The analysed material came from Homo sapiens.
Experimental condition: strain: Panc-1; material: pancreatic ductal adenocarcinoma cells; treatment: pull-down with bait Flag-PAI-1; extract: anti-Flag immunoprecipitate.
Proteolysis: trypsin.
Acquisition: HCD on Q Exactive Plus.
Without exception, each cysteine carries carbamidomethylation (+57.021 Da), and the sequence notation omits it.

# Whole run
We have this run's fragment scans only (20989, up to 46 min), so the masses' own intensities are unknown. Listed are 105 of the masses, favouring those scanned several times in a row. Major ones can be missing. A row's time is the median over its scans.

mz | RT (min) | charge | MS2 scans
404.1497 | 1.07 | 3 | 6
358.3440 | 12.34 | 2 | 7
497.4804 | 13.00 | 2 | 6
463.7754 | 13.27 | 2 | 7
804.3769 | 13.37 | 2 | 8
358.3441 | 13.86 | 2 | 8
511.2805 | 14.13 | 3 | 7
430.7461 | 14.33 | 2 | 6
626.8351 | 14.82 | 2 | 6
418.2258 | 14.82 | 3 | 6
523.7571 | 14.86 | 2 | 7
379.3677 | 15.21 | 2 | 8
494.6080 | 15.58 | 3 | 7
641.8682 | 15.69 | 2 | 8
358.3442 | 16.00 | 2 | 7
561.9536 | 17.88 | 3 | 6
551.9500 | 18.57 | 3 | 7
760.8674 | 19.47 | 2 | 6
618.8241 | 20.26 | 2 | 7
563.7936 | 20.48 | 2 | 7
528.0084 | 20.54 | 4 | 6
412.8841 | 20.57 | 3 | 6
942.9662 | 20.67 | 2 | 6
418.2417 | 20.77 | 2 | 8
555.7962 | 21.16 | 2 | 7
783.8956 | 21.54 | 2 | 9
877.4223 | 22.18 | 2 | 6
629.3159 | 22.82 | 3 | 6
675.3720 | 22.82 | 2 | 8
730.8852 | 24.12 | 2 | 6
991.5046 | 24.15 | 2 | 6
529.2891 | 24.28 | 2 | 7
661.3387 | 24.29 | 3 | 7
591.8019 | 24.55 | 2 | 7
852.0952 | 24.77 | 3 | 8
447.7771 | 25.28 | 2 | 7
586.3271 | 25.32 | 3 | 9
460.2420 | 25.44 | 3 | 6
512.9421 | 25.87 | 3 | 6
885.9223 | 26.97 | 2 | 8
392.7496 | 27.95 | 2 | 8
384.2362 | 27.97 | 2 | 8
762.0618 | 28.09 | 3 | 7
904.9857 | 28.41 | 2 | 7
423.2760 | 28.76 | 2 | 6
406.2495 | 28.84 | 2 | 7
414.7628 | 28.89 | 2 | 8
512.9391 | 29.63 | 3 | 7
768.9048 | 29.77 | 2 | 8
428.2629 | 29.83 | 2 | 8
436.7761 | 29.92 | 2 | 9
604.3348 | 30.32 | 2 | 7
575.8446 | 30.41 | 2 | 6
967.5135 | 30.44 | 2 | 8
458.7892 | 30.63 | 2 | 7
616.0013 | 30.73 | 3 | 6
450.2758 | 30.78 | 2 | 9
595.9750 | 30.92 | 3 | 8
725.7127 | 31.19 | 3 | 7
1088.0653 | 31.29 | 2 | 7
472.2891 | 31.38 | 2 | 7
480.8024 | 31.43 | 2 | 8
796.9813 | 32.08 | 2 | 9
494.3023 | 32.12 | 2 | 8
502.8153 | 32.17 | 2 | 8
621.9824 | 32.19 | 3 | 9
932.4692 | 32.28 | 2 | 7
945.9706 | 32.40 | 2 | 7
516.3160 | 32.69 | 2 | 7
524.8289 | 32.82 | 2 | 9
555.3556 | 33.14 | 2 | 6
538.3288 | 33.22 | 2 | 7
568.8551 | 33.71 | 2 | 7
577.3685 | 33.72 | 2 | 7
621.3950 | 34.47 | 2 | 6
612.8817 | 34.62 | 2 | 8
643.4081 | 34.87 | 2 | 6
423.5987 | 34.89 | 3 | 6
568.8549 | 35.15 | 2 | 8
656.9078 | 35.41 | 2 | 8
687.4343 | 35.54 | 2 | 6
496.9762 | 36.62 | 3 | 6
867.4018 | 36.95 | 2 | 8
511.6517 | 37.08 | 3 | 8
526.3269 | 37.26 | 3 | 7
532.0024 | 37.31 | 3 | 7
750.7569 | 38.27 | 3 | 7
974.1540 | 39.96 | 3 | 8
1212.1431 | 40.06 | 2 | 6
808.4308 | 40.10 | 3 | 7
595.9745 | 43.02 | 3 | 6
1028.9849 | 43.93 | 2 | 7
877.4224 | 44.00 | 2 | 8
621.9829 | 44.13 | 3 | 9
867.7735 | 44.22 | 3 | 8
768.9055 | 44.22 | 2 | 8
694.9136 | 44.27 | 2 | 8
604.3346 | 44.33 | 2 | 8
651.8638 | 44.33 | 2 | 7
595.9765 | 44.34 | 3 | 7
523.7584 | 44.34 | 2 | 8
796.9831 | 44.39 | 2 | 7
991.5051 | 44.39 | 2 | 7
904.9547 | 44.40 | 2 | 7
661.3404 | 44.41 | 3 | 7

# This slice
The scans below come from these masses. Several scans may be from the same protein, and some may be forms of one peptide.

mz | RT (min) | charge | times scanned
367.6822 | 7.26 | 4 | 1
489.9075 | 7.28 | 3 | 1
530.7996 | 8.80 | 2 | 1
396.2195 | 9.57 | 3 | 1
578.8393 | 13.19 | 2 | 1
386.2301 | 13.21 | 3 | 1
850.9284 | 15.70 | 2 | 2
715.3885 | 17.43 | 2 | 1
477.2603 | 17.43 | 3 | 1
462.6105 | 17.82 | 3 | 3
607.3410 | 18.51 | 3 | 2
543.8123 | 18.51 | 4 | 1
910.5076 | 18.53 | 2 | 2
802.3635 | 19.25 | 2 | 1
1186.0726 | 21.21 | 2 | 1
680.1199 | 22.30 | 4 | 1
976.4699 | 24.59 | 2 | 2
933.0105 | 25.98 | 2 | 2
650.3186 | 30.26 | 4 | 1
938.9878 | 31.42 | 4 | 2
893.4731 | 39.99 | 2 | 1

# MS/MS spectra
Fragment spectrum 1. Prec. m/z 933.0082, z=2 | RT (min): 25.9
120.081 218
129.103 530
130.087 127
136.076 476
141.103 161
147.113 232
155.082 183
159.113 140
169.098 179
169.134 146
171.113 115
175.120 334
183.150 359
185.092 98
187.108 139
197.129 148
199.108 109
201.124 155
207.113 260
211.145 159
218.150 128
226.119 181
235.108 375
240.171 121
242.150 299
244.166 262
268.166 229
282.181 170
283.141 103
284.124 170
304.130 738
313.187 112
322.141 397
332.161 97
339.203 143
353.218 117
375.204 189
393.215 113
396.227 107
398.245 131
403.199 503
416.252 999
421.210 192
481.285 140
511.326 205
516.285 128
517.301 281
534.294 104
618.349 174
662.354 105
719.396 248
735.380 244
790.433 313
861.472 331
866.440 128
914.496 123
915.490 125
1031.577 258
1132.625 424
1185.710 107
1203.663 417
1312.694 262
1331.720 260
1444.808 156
Possible peptides:
- AYSVLQATVAAATTTPTAK (firm)
Protein: Protein Smaug homolog 2 (SAMD4B, Q5PRF9)
Interpreted peaks:
416.252  y4
304.130  b3-18
129.103  y1-18
403.199  b4-18
136.076  imm Y
1132.625  y12
1203.663  y13
322.141  b3
235.108  b2
861.472  y9
790.433  y8
242.150  LQ internal
517.301  y5
207.113  a2
1331.720  y14
1031.577  y11
719.396  y7
147.113  y1
421.210  b4
169.098  SV-18 internal
618.349  y6
1444.808  y15
201.124  y2-17
159.113  SV-28 internal
187.108  SV internal
398.245  y4-18
218.150  y2
130.087  y1-17
915.490  b9-18
914.496  y10-18
171.113  VA internal
393.215  a4
313.187  LQA internal
199.108  TP internal
662.354  b6
534.294  b5

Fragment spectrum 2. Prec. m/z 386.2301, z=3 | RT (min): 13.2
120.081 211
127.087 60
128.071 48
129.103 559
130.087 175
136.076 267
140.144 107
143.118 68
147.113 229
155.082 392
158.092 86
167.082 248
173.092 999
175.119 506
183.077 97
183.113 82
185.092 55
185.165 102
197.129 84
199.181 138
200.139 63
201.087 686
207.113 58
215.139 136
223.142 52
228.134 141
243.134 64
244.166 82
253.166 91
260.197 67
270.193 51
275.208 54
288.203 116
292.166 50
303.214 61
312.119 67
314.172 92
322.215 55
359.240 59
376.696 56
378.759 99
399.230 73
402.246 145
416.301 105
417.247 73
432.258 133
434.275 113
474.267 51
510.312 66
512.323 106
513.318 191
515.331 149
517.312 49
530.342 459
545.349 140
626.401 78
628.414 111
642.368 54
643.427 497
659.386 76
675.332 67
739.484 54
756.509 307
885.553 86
Possible peptides:
- EAAQTAIIIAR (tentative)
- EIAEAKQIVR (speculative)
Protein: WD repeat-containing protein 19 (WDR19, Q8NEZ3), if the peptide is right
Interpreted peaks under the best match:
173.092  a2
201.087  b2
175.119  y1
434.275  y8-18(2+)
183.077  b2-18
885.553  y8
158.092  y1-17
359.240  y3
739.484  y7-18

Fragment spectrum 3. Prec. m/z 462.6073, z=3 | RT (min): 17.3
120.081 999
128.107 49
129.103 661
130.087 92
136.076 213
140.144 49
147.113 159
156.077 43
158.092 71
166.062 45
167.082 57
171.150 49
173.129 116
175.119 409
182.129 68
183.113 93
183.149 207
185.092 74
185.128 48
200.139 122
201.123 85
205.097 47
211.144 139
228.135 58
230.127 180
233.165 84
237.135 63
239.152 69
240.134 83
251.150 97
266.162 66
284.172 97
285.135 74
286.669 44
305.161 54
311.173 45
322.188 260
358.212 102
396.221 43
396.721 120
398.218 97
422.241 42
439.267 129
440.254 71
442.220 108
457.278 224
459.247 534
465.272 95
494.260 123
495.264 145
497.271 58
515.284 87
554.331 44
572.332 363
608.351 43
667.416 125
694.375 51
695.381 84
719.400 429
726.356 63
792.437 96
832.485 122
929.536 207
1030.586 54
Possible peptides:
- KQVTPLFIHFR (firm)
Protein: Aminopeptidase N (ANPEP, P15144)
Interpreted peaks:
120.081  imm F
459.247  y3
719.400  y5
175.119  y1
572.332  y4
322.188  y2
457.278  b4
183.149  PL-28 internal
929.536  y7
230.127  y3(2+)
211.144  PL internal
439.267  b4-18
667.416  b6
832.485  y6
200.139  QV-28 internal
173.129  VT-28 internal
442.220  y3-17
358.212  PLF internal
398.218  FIH internal
251.150  IH internal
465.272  y7(2+)
183.113  VT-18 internal
201.123  VT internal
240.134  b2-17
285.135  HF internal
440.254  b4-17
158.092  y1-17
239.152  b2-18
228.135  QV internal
305.161  y2-17
1030.586  y8
554.331  b5
286.669  y4(2+)

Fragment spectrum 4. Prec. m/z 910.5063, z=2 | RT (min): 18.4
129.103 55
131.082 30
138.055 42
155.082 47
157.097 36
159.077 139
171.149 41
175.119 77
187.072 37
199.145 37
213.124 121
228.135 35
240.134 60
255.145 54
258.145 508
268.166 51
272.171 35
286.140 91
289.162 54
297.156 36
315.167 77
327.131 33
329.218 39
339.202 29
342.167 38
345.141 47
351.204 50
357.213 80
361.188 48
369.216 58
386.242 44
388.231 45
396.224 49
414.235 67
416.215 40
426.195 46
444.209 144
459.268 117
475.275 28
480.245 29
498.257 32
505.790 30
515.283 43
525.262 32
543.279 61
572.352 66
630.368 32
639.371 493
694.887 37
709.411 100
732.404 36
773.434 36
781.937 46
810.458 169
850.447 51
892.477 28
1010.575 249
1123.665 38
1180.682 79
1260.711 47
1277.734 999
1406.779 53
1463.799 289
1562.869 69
Possible peptides:
- SAVVGEPGITVTHLAVNR (firm)
Protein: Transketolase (TKT, P29401)
Interpreted peaks:
1277.734  y12
258.145  b3
639.371  y12(2+)
1463.799  y14
1010.575  y9
810.458  y7
159.077  b2
459.268  y4
709.411  y6
286.140  VGE internal
357.213  b4
1180.682  y11
175.119  y1
1562.869  y15
414.235  b5
572.352  y5
543.279  b6
240.134  b3-18
369.216  PGIT internal
129.103  VG-28 internal
289.162  y2
1406.779  y13
268.166  PGI internal
396.224  b5-18
1260.711  y12-17
155.082  PG internal
781.937  y15(2+)
388.231  y3
386.242  a5
515.283  a6
171.149  VV-28 internal
329.218  a4
1123.665  y10
694.887  y13-18(2+)
187.072  GE internal
199.145  VV internal
157.097  VG internal
732.404  y14(2+)
630.368  y12-18(2+)
525.262  b6-18
505.790  y9(2+)
131.082  a2
339.202  b4-18

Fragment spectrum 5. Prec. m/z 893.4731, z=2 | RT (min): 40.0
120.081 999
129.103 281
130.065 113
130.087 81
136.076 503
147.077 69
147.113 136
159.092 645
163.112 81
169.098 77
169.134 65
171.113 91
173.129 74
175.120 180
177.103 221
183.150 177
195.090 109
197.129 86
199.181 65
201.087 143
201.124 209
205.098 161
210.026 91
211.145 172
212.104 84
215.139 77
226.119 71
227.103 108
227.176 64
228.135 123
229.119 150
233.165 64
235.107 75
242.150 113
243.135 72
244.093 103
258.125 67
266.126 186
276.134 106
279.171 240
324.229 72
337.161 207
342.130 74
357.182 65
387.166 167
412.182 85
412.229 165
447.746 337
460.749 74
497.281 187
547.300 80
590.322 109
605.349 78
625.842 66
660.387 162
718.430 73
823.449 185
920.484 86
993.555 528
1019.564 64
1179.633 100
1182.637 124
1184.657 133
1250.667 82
Possible peptides:
- GHAAPILYAVWAEAGFL (firm)
Protein: Transketolase (TKT, P29401)
Interpreted peaks:
120.081  imm F
159.092  imm W
993.555  b10
136.076  imm Y
447.746  b9(2+)
279.171  y2
177.103  GF-28 internal
337.161  b4
497.281  b10(2+)
266.126  b3
823.449  b8
183.150  PI-28 internal
211.145  PI internal
387.166  WAE internal
412.229  b8(2+)
660.387  b7
205.098  GF internal
201.087  AE internal
195.090  b2
590.322  b11(2+)
276.134  AGF internal
1179.633  b11
171.113  AV internal
1250.667  b12
547.300  b6
169.098  AP internal
235.107  YA internal
324.229  PIL internal
258.125  WA internal
625.842  b12(2+)
199.181  IL-28 internal
227.176  IL internal

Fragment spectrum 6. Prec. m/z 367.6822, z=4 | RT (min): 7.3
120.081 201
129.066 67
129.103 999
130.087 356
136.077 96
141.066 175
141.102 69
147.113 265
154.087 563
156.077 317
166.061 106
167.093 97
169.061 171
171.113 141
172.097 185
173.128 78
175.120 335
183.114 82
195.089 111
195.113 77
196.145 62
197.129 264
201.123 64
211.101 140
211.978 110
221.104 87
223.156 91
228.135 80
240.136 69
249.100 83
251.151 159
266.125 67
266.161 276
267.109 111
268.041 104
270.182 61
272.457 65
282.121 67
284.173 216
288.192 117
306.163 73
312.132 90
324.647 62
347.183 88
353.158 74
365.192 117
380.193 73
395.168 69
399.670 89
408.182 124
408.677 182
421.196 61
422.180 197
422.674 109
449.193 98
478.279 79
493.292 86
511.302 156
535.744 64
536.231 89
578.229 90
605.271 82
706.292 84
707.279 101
Possible peptides:
- KYSCDRSSSIHK (good)
Protein: Dystonin (DST, Q03001)
Interpreted peaks:
129.103  y1-18
130.087  y1-17
266.161  y2-18
147.113  y1
284.173  y2
449.193  b7(2+)
136.077  imm Y
536.231  b9(2+)

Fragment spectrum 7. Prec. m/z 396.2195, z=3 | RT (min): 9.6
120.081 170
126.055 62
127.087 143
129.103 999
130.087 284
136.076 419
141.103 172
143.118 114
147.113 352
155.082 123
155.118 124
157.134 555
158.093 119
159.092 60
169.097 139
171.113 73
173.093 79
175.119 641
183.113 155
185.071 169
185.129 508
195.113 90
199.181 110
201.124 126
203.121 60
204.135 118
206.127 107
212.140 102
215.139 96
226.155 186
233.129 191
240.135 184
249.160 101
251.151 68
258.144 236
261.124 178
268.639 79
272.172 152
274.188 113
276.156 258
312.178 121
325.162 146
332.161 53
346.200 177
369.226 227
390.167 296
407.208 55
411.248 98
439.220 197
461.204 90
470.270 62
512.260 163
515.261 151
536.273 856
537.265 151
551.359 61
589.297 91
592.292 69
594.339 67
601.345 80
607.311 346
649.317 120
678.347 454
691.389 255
Possible peptides:
- KKPPSSQTEGK (good)
Protein: Kinesin-like protein KIF25 (KIF25, Q9UIL4)
Interpreted peaks:
129.103  b2(2+)
147.113  y1
130.087  y1-17
226.155  b4(2+)
512.260  b10-17(2+)
325.162  y6(2+)
649.317  y6
204.135  y2

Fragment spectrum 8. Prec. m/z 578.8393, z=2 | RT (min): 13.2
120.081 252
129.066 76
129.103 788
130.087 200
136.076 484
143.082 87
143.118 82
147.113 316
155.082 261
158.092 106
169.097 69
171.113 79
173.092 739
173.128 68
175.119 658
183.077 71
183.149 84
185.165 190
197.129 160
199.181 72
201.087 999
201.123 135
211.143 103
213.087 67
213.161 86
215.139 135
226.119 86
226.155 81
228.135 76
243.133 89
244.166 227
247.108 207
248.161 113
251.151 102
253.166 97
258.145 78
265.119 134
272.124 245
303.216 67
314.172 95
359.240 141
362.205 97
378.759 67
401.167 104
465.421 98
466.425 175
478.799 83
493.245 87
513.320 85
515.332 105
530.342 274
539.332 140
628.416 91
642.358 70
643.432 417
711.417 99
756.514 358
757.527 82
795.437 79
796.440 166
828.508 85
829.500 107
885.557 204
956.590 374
Possible peptides:
- AEAELLNLRK (firm)
Protein: Transketolase (TKT, P29401)
Interpreted peaks:
201.087  b2
129.103  y1-18
173.092  a2
643.432  y5
956.590  y8
756.514  y6
147.113  y1
530.342  y4
272.124  b3
885.557  y7
130.087  y1-17
401.167  b4
314.172  AEL internal
513.320  y4-17
478.799  y8(2+)
183.077  b2-18
378.759  y6(2+)
303.216  y2

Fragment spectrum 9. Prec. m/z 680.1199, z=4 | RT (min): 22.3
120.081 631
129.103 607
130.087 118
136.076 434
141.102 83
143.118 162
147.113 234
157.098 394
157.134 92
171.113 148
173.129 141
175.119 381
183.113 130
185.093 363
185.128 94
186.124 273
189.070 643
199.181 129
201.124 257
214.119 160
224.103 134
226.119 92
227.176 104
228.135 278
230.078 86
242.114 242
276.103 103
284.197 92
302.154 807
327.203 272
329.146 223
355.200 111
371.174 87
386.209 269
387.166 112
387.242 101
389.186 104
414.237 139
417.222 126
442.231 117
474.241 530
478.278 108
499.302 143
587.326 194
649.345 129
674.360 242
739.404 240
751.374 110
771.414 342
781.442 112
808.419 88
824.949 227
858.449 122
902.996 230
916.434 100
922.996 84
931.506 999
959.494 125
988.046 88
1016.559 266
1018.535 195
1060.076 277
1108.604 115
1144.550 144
Possible peptides:
- MGLLSPSGIGGVSPR(me2)HALTSPSLGGQGR (fair)
Protein: Protein Smaug homolog 2 (SAMD4B, Q5PRF9), if the peptide is right
Interpreted peaks:
931.506  y19(2+)
302.154  b3
189.070  b2
129.103  GV-28 internal
474.241  y5
157.098  GV internal
175.119  y1
185.093  SP internal
771.414  y8
228.135  GIG internal
1060.076  y22(2+)
327.203  IGGV internal
386.209  y8(2+)
1016.559  y21(2+)
201.124  LS internal
242.114  PSG internal
674.360  y7
739.404  y23(3+)
902.996  y18(2+)
824.949  y16(2+)
329.146  SPSG internal
587.326  y6
143.118  GL-28 internal
214.119  GGV internal
171.113  GL internal
173.129  LS-28 internal
224.103  PSG-18 internal
183.113  LS-18 internal
199.181  LL-28 internal
417.222  y4
959.494  y10
858.449  y9
1108.604  y23(2+)
781.442  y15(2+)
355.200  PSGI internal
227.176  LL internal
185.128  AL internal
284.197  GLL internal
157.134  AL-28 internal
988.046  y20(2+)
922.996  y19-17(2+)

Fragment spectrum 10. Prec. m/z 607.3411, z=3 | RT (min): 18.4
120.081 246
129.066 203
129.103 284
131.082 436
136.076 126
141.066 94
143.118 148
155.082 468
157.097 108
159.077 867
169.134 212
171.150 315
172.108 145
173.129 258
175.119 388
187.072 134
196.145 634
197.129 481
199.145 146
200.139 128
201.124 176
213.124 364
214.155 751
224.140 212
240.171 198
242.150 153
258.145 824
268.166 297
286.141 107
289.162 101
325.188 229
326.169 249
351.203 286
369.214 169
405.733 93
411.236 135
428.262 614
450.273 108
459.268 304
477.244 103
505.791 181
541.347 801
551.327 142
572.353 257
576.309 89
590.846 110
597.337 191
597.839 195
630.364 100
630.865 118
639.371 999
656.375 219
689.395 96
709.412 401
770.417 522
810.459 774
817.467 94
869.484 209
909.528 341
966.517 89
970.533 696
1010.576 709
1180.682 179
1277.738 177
The same neutral mass as scan 4, at another charge and at about the same time. The peaks in common include scan 4's y5, y6, y7, y9, y9(2+), y11, y12 and y12(2+).
Possible peptides:
- SAVVGEPGITVTHLAVNR (firm)
Protein: Transketolase (TKT, P29401)
Interpreted peaks:
639.371  y12(2+)
159.077  b2
258.145  b3
810.459  y7
1010.576  y9
131.082  a2
709.412  y6
175.119  y1
909.528  y8
459.268  y4
268.166  PGI internal
572.353  y5
505.791  y9(2+)
1180.682  y11
1277.738  y12
369.214  PGIT internal
630.865  y12-18(2+) iso1
590.846  y11(2+)
286.141  VGE internal
289.162  y2
630.364  y12-18(2+)
141.066  b2-18
405.733  y7(2+)

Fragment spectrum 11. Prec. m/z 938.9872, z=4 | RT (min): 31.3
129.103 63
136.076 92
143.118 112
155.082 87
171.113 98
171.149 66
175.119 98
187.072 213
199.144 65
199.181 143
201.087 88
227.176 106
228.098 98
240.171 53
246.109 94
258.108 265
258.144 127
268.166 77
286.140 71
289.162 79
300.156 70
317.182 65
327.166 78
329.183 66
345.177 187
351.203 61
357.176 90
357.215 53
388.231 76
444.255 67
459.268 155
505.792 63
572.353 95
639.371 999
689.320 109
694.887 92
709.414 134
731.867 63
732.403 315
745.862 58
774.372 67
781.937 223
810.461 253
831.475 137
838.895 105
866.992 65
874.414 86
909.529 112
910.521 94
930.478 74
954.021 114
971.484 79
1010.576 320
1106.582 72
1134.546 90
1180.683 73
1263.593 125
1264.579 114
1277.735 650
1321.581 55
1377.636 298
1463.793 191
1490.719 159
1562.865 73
Relative to scan 10, the neutral mass is about 1932.92 Da heavier. The peaks in common include that scan's y6, y7, y8, y9, y9(2+), y11, y12 and y12(2+).
Possible peptides:
- ILTVEDHYYEGGIGEAVSSAVVGEPGITVTHLAVNR (firm)
Protein: Transketolase (TKT, P29401)
Interpreted peaks:
639.371  y12(2+)
1277.735  y12
1010.576  y9
732.403  y14(2+)
1377.636  b12
258.108  GEA internal
810.461  y7
781.937  y15(2+)
187.072  EG internal
1463.793  y14
345.177  AVSS internal
1490.719  b13
459.268  y4
199.181  a2
831.475  y16(2+)
709.414  y6
258.144  AVS internal
1263.593  b10
954.021  y19(2+)
143.118  GI-28 internal
909.529  y8
689.320  b12(2+)
227.176  b2
838.895  b15(2+)
175.119  y1
228.098  SSA-18 internal
171.113  GI internal
572.353  y5
246.109  SSA internal
694.887  y13-18(2+)
136.076  imm Y
357.176  EGGI internal
1134.546  b9
201.087  EA internal
155.082  PG internal
874.414  b16(2+)
971.484  b8
289.162  y2
268.166  PGI internal
388.231  y3
1562.865  y15
1180.683  y11
286.140  VGE internal
300.156  IGE internal
774.372  b14(2+)
171.149  VV-28 internal
866.992  y17(2+)
199.144  VV internal
505.792  y9(2+)
745.862  b13(2+)
357.215  SAVV internal

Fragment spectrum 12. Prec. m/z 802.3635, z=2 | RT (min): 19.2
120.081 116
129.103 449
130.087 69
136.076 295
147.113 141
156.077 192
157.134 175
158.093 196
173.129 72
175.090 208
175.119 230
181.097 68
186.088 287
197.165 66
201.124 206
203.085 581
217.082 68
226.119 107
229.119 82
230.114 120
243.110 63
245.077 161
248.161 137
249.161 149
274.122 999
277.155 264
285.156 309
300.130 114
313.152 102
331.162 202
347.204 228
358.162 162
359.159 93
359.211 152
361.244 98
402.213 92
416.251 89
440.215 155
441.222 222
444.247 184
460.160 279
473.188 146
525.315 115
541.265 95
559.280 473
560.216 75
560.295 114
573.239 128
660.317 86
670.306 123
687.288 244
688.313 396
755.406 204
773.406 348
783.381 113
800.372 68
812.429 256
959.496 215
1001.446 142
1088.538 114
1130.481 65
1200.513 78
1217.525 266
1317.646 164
Possible peptides:
- MAAISESNINLCGSH (firm)
Protein: Transketolase (TKT, P29401)
Interpreted peaks:
274.122  b3
203.085  b2
460.160  y4
1217.525  y11
687.288  y6
175.090  a2
156.077  y1
1001.446  y9
300.130  y3
800.372  y7
1130.481  y10
243.110  y2

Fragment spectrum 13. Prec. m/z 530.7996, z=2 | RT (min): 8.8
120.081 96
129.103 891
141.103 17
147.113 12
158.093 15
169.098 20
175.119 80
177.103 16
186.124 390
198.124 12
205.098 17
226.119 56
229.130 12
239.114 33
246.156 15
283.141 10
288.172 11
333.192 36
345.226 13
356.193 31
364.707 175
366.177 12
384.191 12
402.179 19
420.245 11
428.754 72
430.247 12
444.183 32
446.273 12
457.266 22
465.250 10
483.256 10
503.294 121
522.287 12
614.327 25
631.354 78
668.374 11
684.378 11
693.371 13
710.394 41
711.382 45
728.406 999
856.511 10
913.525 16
Possible peptides:
- SLQDKRSAR (speculative)
Protein: Autophagy-related protein 2 homolog A (ATG2A, Q2TAZ0), if the peptide is right
Interpreted peaks:
728.406  b6
364.707  b6(2+)
175.119  y1
711.382  b6-17
710.394  b6-18
333.192  y3
356.193  b6-17(2+)
246.156  y2
158.093  y1-17
229.130  y2-17
522.287  parent-17(2+)

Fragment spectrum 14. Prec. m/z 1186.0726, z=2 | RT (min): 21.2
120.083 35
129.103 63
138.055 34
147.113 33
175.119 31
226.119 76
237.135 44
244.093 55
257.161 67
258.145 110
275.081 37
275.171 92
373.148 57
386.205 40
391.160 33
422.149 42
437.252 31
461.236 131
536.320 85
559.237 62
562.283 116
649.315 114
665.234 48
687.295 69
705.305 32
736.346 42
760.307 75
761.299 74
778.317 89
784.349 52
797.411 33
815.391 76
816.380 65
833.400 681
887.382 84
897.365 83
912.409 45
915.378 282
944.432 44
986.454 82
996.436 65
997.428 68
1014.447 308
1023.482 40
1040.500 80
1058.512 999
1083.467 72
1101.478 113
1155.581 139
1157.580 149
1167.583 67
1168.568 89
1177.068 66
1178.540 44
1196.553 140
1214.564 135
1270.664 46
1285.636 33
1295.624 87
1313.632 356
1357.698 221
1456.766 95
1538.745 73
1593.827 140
Possible peptides:
- ENFCNIHVSLVPQPSSTGEQK (firm)
Protein: CTP synthase 1 (CTPS1, P17812)
Interpreted peaks:
1058.512  y10
833.400  y8
1313.632  b11
1014.447  b8
915.378  b7
1357.698  y13
1157.580  y11
1593.827  y15
1196.553  b10-18
1214.564  b10
461.236  y4
562.283  y5
649.315  y6
1101.478  b9
258.145  y2-17
1456.766  y14
275.171  y2
778.317  b6
1295.624  b11-18
887.382  a7
897.365  b7-18
986.454  a8
1040.500  y10-18
815.391  y8-18
226.119  PQ internal
760.307  b6-18
761.299  b6-17
1538.745  b13
1083.467  b9-18
997.428  b8-17
257.161  y2-18
1177.068  parent-18(2+)
816.380  y8-17
996.436  b8-18
129.103  y1-18
559.237  PSSTGE internal
373.148  b3-18
244.093  b2
665.234  b5
1270.664  y12
944.432  y9-17
237.135  HV internal
422.149  NFC internal
736.346  y7
386.205  y3-18
275.081  CN internal
120.083  imm F
391.160  b3
1285.636  a11
147.113  y1
797.411  y15(2+)
437.252  IHVS internal

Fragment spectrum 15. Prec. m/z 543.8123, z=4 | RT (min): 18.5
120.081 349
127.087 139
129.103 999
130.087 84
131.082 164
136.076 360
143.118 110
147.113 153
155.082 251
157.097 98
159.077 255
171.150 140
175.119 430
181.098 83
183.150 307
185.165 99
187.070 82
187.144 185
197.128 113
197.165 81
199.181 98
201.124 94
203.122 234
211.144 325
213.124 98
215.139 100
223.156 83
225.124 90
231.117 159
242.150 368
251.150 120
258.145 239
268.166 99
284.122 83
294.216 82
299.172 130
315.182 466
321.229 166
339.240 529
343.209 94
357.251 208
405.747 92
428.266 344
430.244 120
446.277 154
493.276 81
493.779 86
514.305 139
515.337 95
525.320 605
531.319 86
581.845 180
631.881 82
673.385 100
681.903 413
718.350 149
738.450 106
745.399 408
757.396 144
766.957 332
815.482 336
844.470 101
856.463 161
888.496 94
Compared with scan 10, this peptide measures about 352.22 Da heavier. The peaks in common include scan 10's b2, b3 and y1. Shifted by that mass, divided by the ion's charge: scan 10's y7(2+) to 581.845 (y10(2+) here), y9(2+) to 681.903 (y12(2+) here), y11(2+) to 766.957 (y14(2+) here), y12(2+) to 815.482 (y15(2+) here).
Possible peptides:
- SAVVGEPGITVTHLAVNRVPR (good)
Protein: Transketolase (TKT, P29401)
Interpreted peaks:
175.119  y1
681.903  y12(2+)
815.482  y15(2+)
766.957  y14(2+)
159.077  b2
258.145  b3
581.845  y10(2+)
131.082  a2
738.450  y13(2+)
673.385  y12-17(2+)
268.166  PGI internal
531.319  y9(2+)
284.122  GEP internal

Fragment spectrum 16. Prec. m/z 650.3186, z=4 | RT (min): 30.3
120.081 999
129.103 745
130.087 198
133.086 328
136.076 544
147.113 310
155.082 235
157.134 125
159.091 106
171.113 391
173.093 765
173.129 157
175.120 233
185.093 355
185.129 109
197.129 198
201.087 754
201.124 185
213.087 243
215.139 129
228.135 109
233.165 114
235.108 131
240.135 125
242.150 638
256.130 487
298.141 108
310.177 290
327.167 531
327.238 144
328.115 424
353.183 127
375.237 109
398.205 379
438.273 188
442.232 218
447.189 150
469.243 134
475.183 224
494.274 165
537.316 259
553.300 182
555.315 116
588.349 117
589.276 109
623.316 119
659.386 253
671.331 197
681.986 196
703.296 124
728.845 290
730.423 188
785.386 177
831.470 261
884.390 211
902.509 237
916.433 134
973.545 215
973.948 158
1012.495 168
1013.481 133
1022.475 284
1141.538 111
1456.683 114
Possible peptides:
- AELGALPDDFIDSLEKTDDDKYK (firm)
Protein: Neurolysin, mitochondrial (NLN, Q9BYT8)
Interpreted peaks:
120.081  imm F
173.093  a2
201.087  b2
129.103  y1-18
242.150  LGA internal
136.076  imm Y
328.115  PDD internal
171.113  LG internal
185.093  PD-28 internal
147.113  y1
310.177  y2
728.845  y12(2+)
1022.475  y17(2+)
213.087  PD internal
475.183  PDDF internal
442.232  b5
130.087  y1-17
671.331  y11(2+)
681.986  y17(3+)
438.273  y3
201.124  SL internal
553.300  y4
785.386  y13(2+)
1012.495  y8
973.948  y16(2+)
173.129  SL-28 internal
916.433  y15(2+)
353.183  b4-18
157.134  AL-28 internal
703.296  PDDFID internal
555.315  b6
1456.683  y12
1141.538  y9
185.129  AL internal

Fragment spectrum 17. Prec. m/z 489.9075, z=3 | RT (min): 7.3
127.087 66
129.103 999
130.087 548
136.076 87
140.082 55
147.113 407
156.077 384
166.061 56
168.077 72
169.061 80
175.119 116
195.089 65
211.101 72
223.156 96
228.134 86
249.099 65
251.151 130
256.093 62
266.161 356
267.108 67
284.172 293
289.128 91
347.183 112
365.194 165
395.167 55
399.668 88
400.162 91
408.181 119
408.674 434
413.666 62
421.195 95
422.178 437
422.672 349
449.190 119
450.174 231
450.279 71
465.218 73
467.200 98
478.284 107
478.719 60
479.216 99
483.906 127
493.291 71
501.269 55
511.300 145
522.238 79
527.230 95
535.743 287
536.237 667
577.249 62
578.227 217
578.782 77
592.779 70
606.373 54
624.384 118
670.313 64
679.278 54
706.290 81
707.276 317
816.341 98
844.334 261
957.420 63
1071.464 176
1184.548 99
The same neutral mass as scan 6, in a different charge state and at about the same time. Shared peaks include scan 6's b9(2+), y1 and y2.
Possible peptides:
- KYSCDRSSSIHK (good)
Protein: Dystonin (DST, Q03001)
Interpreted peaks:
129.103  y1-18
536.237  b9(2+)
130.087  y1-17
147.113  y1
266.161  y2-18
284.172  y2
1071.464  b9
483.906  parent-18(3+)
1184.548  b10
527.230  b9-18(2+)
136.076  imm Y
592.779  b10(2+)
670.313  y11(2+)

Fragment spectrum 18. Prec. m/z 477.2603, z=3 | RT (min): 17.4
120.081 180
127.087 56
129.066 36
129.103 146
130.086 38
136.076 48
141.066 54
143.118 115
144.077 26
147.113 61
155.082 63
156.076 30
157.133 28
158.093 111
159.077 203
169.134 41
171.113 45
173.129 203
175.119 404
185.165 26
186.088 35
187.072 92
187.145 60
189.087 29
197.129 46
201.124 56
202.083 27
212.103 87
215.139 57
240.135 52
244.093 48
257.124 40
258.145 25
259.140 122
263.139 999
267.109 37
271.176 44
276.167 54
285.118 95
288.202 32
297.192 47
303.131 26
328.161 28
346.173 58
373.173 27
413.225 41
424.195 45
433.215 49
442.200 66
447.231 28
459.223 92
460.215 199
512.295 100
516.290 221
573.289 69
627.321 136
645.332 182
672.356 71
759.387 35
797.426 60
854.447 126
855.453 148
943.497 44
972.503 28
Possible peptides:
- SLEKDVLEGGNLR (firm)
Protein: Protein Smaug homolog 2 (SAMD4B, Q5PRF9)
Interpreted peaks:
175.119  y1
516.290  y5
173.129  a2
645.332  y6
627.321  y6-18
158.093  y1-17
672.356  b6
573.289  b5
201.124  b2
244.093  EGG internal
271.176  y2-17
288.202  y2
373.173  EKD internal

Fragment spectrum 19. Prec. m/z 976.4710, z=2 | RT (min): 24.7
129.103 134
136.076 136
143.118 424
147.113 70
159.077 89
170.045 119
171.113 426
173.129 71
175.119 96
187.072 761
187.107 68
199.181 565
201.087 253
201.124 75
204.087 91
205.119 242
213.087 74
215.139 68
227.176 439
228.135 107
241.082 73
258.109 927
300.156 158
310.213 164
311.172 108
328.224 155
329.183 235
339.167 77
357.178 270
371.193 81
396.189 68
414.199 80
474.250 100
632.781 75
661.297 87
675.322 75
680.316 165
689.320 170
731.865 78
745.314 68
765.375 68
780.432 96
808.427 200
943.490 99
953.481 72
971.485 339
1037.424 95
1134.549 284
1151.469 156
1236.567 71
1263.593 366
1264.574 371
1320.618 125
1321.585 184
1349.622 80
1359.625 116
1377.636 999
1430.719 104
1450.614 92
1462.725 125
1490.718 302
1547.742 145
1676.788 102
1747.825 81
Relative to scan 11, this peptide measures about 1800.99 Da lighter. Recurring here: scan 11's b2, b8, b9, b10, b12, b12(2+) and b13.
Possible peptides:
- ILTVEDHYYEGGIGEAVS (firm)
Protein: Transketolase (TKT, P29401)
Interpreted peaks:
1377.636  b12
258.109  GEA internal
187.072  EG internal
199.181  a2
227.176  b2
171.113  GI internal
143.118  GI-28 internal
1263.593  b10
971.485  b8
1490.718  b13
1134.549  b9
357.178  EGGI internal
201.087  EA internal
205.119  y2
808.427  b7
689.320  b12(2+)
680.316  b12-18(2+)
310.213  b3-18
300.156  IGE internal
328.224  b3
1547.742  b14
136.076  imm Y
1462.725  a13
1320.618  b11
1359.625  b12-18
228.135  GGI internal
1676.788  b15
943.490  a8
780.432  a7
159.077  EG-28 internal
1747.825  b16
371.193  IGEA internal
201.124  TV internal
953.481  b8-18
173.129  TV-28 internal
215.139  LT internal
187.107  y2-18
765.375  b14-18(2+)

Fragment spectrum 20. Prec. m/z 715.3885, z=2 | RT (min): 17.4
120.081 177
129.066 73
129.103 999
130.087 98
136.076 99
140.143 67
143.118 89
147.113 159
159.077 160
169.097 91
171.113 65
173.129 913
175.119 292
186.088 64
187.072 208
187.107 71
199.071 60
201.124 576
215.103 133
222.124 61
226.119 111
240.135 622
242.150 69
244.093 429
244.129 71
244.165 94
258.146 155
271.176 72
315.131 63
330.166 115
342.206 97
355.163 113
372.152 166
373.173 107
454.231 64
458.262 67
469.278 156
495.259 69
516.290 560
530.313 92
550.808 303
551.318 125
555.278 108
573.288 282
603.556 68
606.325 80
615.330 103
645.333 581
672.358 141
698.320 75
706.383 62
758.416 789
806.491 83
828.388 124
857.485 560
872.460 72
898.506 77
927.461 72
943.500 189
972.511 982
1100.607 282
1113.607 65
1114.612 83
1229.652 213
The same neutral mass as scan 18, at another charge and at about the same time. Shared peaks include scan 18's b2, b5, b6, y1, y5 and y6.
Possible peptides:
- SLEKDVLEGGNLR (firm)
Protein: Protein Smaug homolog 2 (SAMD4B, Q5PRF9)
Interpreted peaks:
972.511  y9
173.129  a2
758.416  y7
240.135  EK-18 internal
645.333  y6
201.124  b2
516.290  y5
857.485  y8
244.093  EGG internal
550.808  y10(2+)
175.119  y1
1100.607  y10
573.288  b5
1229.652  y11
187.072  EG internal
159.077  EG-28 internal
258.146  EK internal
672.358  b6
215.103  DV internal
330.166  b3
355.163  EKD-18 internal
555.278  b5-18
373.173  EKD internal
615.330  y11(2+)
606.325  y11-18(2+)
271.176  y2-17
244.129  KD internal
187.107  DV-28 internal
458.262  b4
706.383  parent-18(2+)

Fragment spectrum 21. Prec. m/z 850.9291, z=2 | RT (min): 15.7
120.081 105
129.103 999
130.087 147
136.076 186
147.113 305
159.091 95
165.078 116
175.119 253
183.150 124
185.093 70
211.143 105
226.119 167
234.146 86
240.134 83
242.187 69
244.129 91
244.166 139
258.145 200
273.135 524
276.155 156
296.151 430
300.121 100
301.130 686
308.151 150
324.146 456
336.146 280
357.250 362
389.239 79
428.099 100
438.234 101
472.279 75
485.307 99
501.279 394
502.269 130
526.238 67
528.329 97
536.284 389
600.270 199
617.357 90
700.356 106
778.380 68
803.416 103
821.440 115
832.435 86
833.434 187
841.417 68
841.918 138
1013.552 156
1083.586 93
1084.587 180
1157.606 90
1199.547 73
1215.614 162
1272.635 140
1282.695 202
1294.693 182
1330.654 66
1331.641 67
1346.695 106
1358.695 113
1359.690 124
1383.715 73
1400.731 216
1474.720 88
Possible peptides:
- HYKDGSPIADDLLEK (firm)
Protein: Neurolysin, mitochondrial (NLN, Q9BYT8)
Interpreted peaks:
129.103  y1-18
301.130  b2
273.135  a2
147.113  y1
1400.731  y13
258.145  y2-18
600.270  b11(2+)
136.076  imm Y
276.155  y2
1013.552  y9
130.087  y1-17
1272.635  y12
841.918  parent-18(2+)
803.416  y7
617.357  y5
1157.606  y11
389.239  y3
526.238  b4-18

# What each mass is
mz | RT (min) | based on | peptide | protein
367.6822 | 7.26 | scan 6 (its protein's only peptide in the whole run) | KYSCDRSSSIHK | DST (rests on one peptide)
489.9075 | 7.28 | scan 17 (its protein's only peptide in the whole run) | KYSCDRSSSIHK | DST (rests on one peptide)
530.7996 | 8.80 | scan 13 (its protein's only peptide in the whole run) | SLQDKRSAR (only a guess) | ATG2A, if the peptide is right (rests on one peptide)
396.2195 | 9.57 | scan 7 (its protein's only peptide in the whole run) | KKPPSSQTEGK | KIF25 (rests on one peptide)
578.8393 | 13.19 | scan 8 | AEAELLNLRK | TKT
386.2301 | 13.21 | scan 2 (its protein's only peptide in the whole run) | EAAQTAIIIAR (only a guess) | WDR19, if the peptide is right (rests on one peptide)
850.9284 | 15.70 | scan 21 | HYKDGSPIADDLLEK | NLN
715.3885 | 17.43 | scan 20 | SLEKDVLEGGNLR | SAMD4B
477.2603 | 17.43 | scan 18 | SLEKDVLEGGNLR | SAMD4B
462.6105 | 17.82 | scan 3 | KQVTPLFIHFR | ANPEP
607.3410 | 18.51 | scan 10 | SAVVGEPGITVTHLAVNR | TKT
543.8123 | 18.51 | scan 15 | SAVVGEPGITVTHLAVNRVPR | TKT
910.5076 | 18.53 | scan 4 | SAVVGEPGITVTHLAVNR | TKT
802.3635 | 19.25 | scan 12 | MAAISESNINLCGSH | TKT
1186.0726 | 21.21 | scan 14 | ENFCNIHVSLVPQPSSTGEQK | CTPS1
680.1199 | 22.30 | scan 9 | MGLLSPSGIGGVSPR(me2)HALTSPSLGGQGR (uncertain) | SAMD4B, if the peptide is right
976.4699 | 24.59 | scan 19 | ILTVEDHYYEGGIGEAVS | TKT
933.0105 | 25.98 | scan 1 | AYSVLQATVAAATTTPTAK | SAMD4B
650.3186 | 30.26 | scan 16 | AELGALPDDFIDSLEKTDDDKYK | NLN
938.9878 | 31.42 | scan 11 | ILTVEDHYYEGGIGEAVSSAVVGEPGITVTHLAVNR | TKT
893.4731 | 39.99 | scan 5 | GHAAPILYAVWAEAGFL | TKT

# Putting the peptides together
- Scans 1, 18 and 20: 2 peptides of Protein Smaug homolog 2 (SAMD4B, Q5PRF9). These scans cover residues 365-377 and 393-411 of its 694 residues. Scan 9 may belong here too.
- Scans 4, 5, 8, 10, 11, 12, 15 and 19: 7 peptides of Transketolase (TKT, P29401). These scans cover residues 76-102, 402-416 and 556-594 of its 623 residues.
- Scans 16 and 21: 2 peptides of Neurolysin, mitochondrial (NLN, Q9BYT8). These scans cover residues 218-240 and 548-562 of its 704 residues.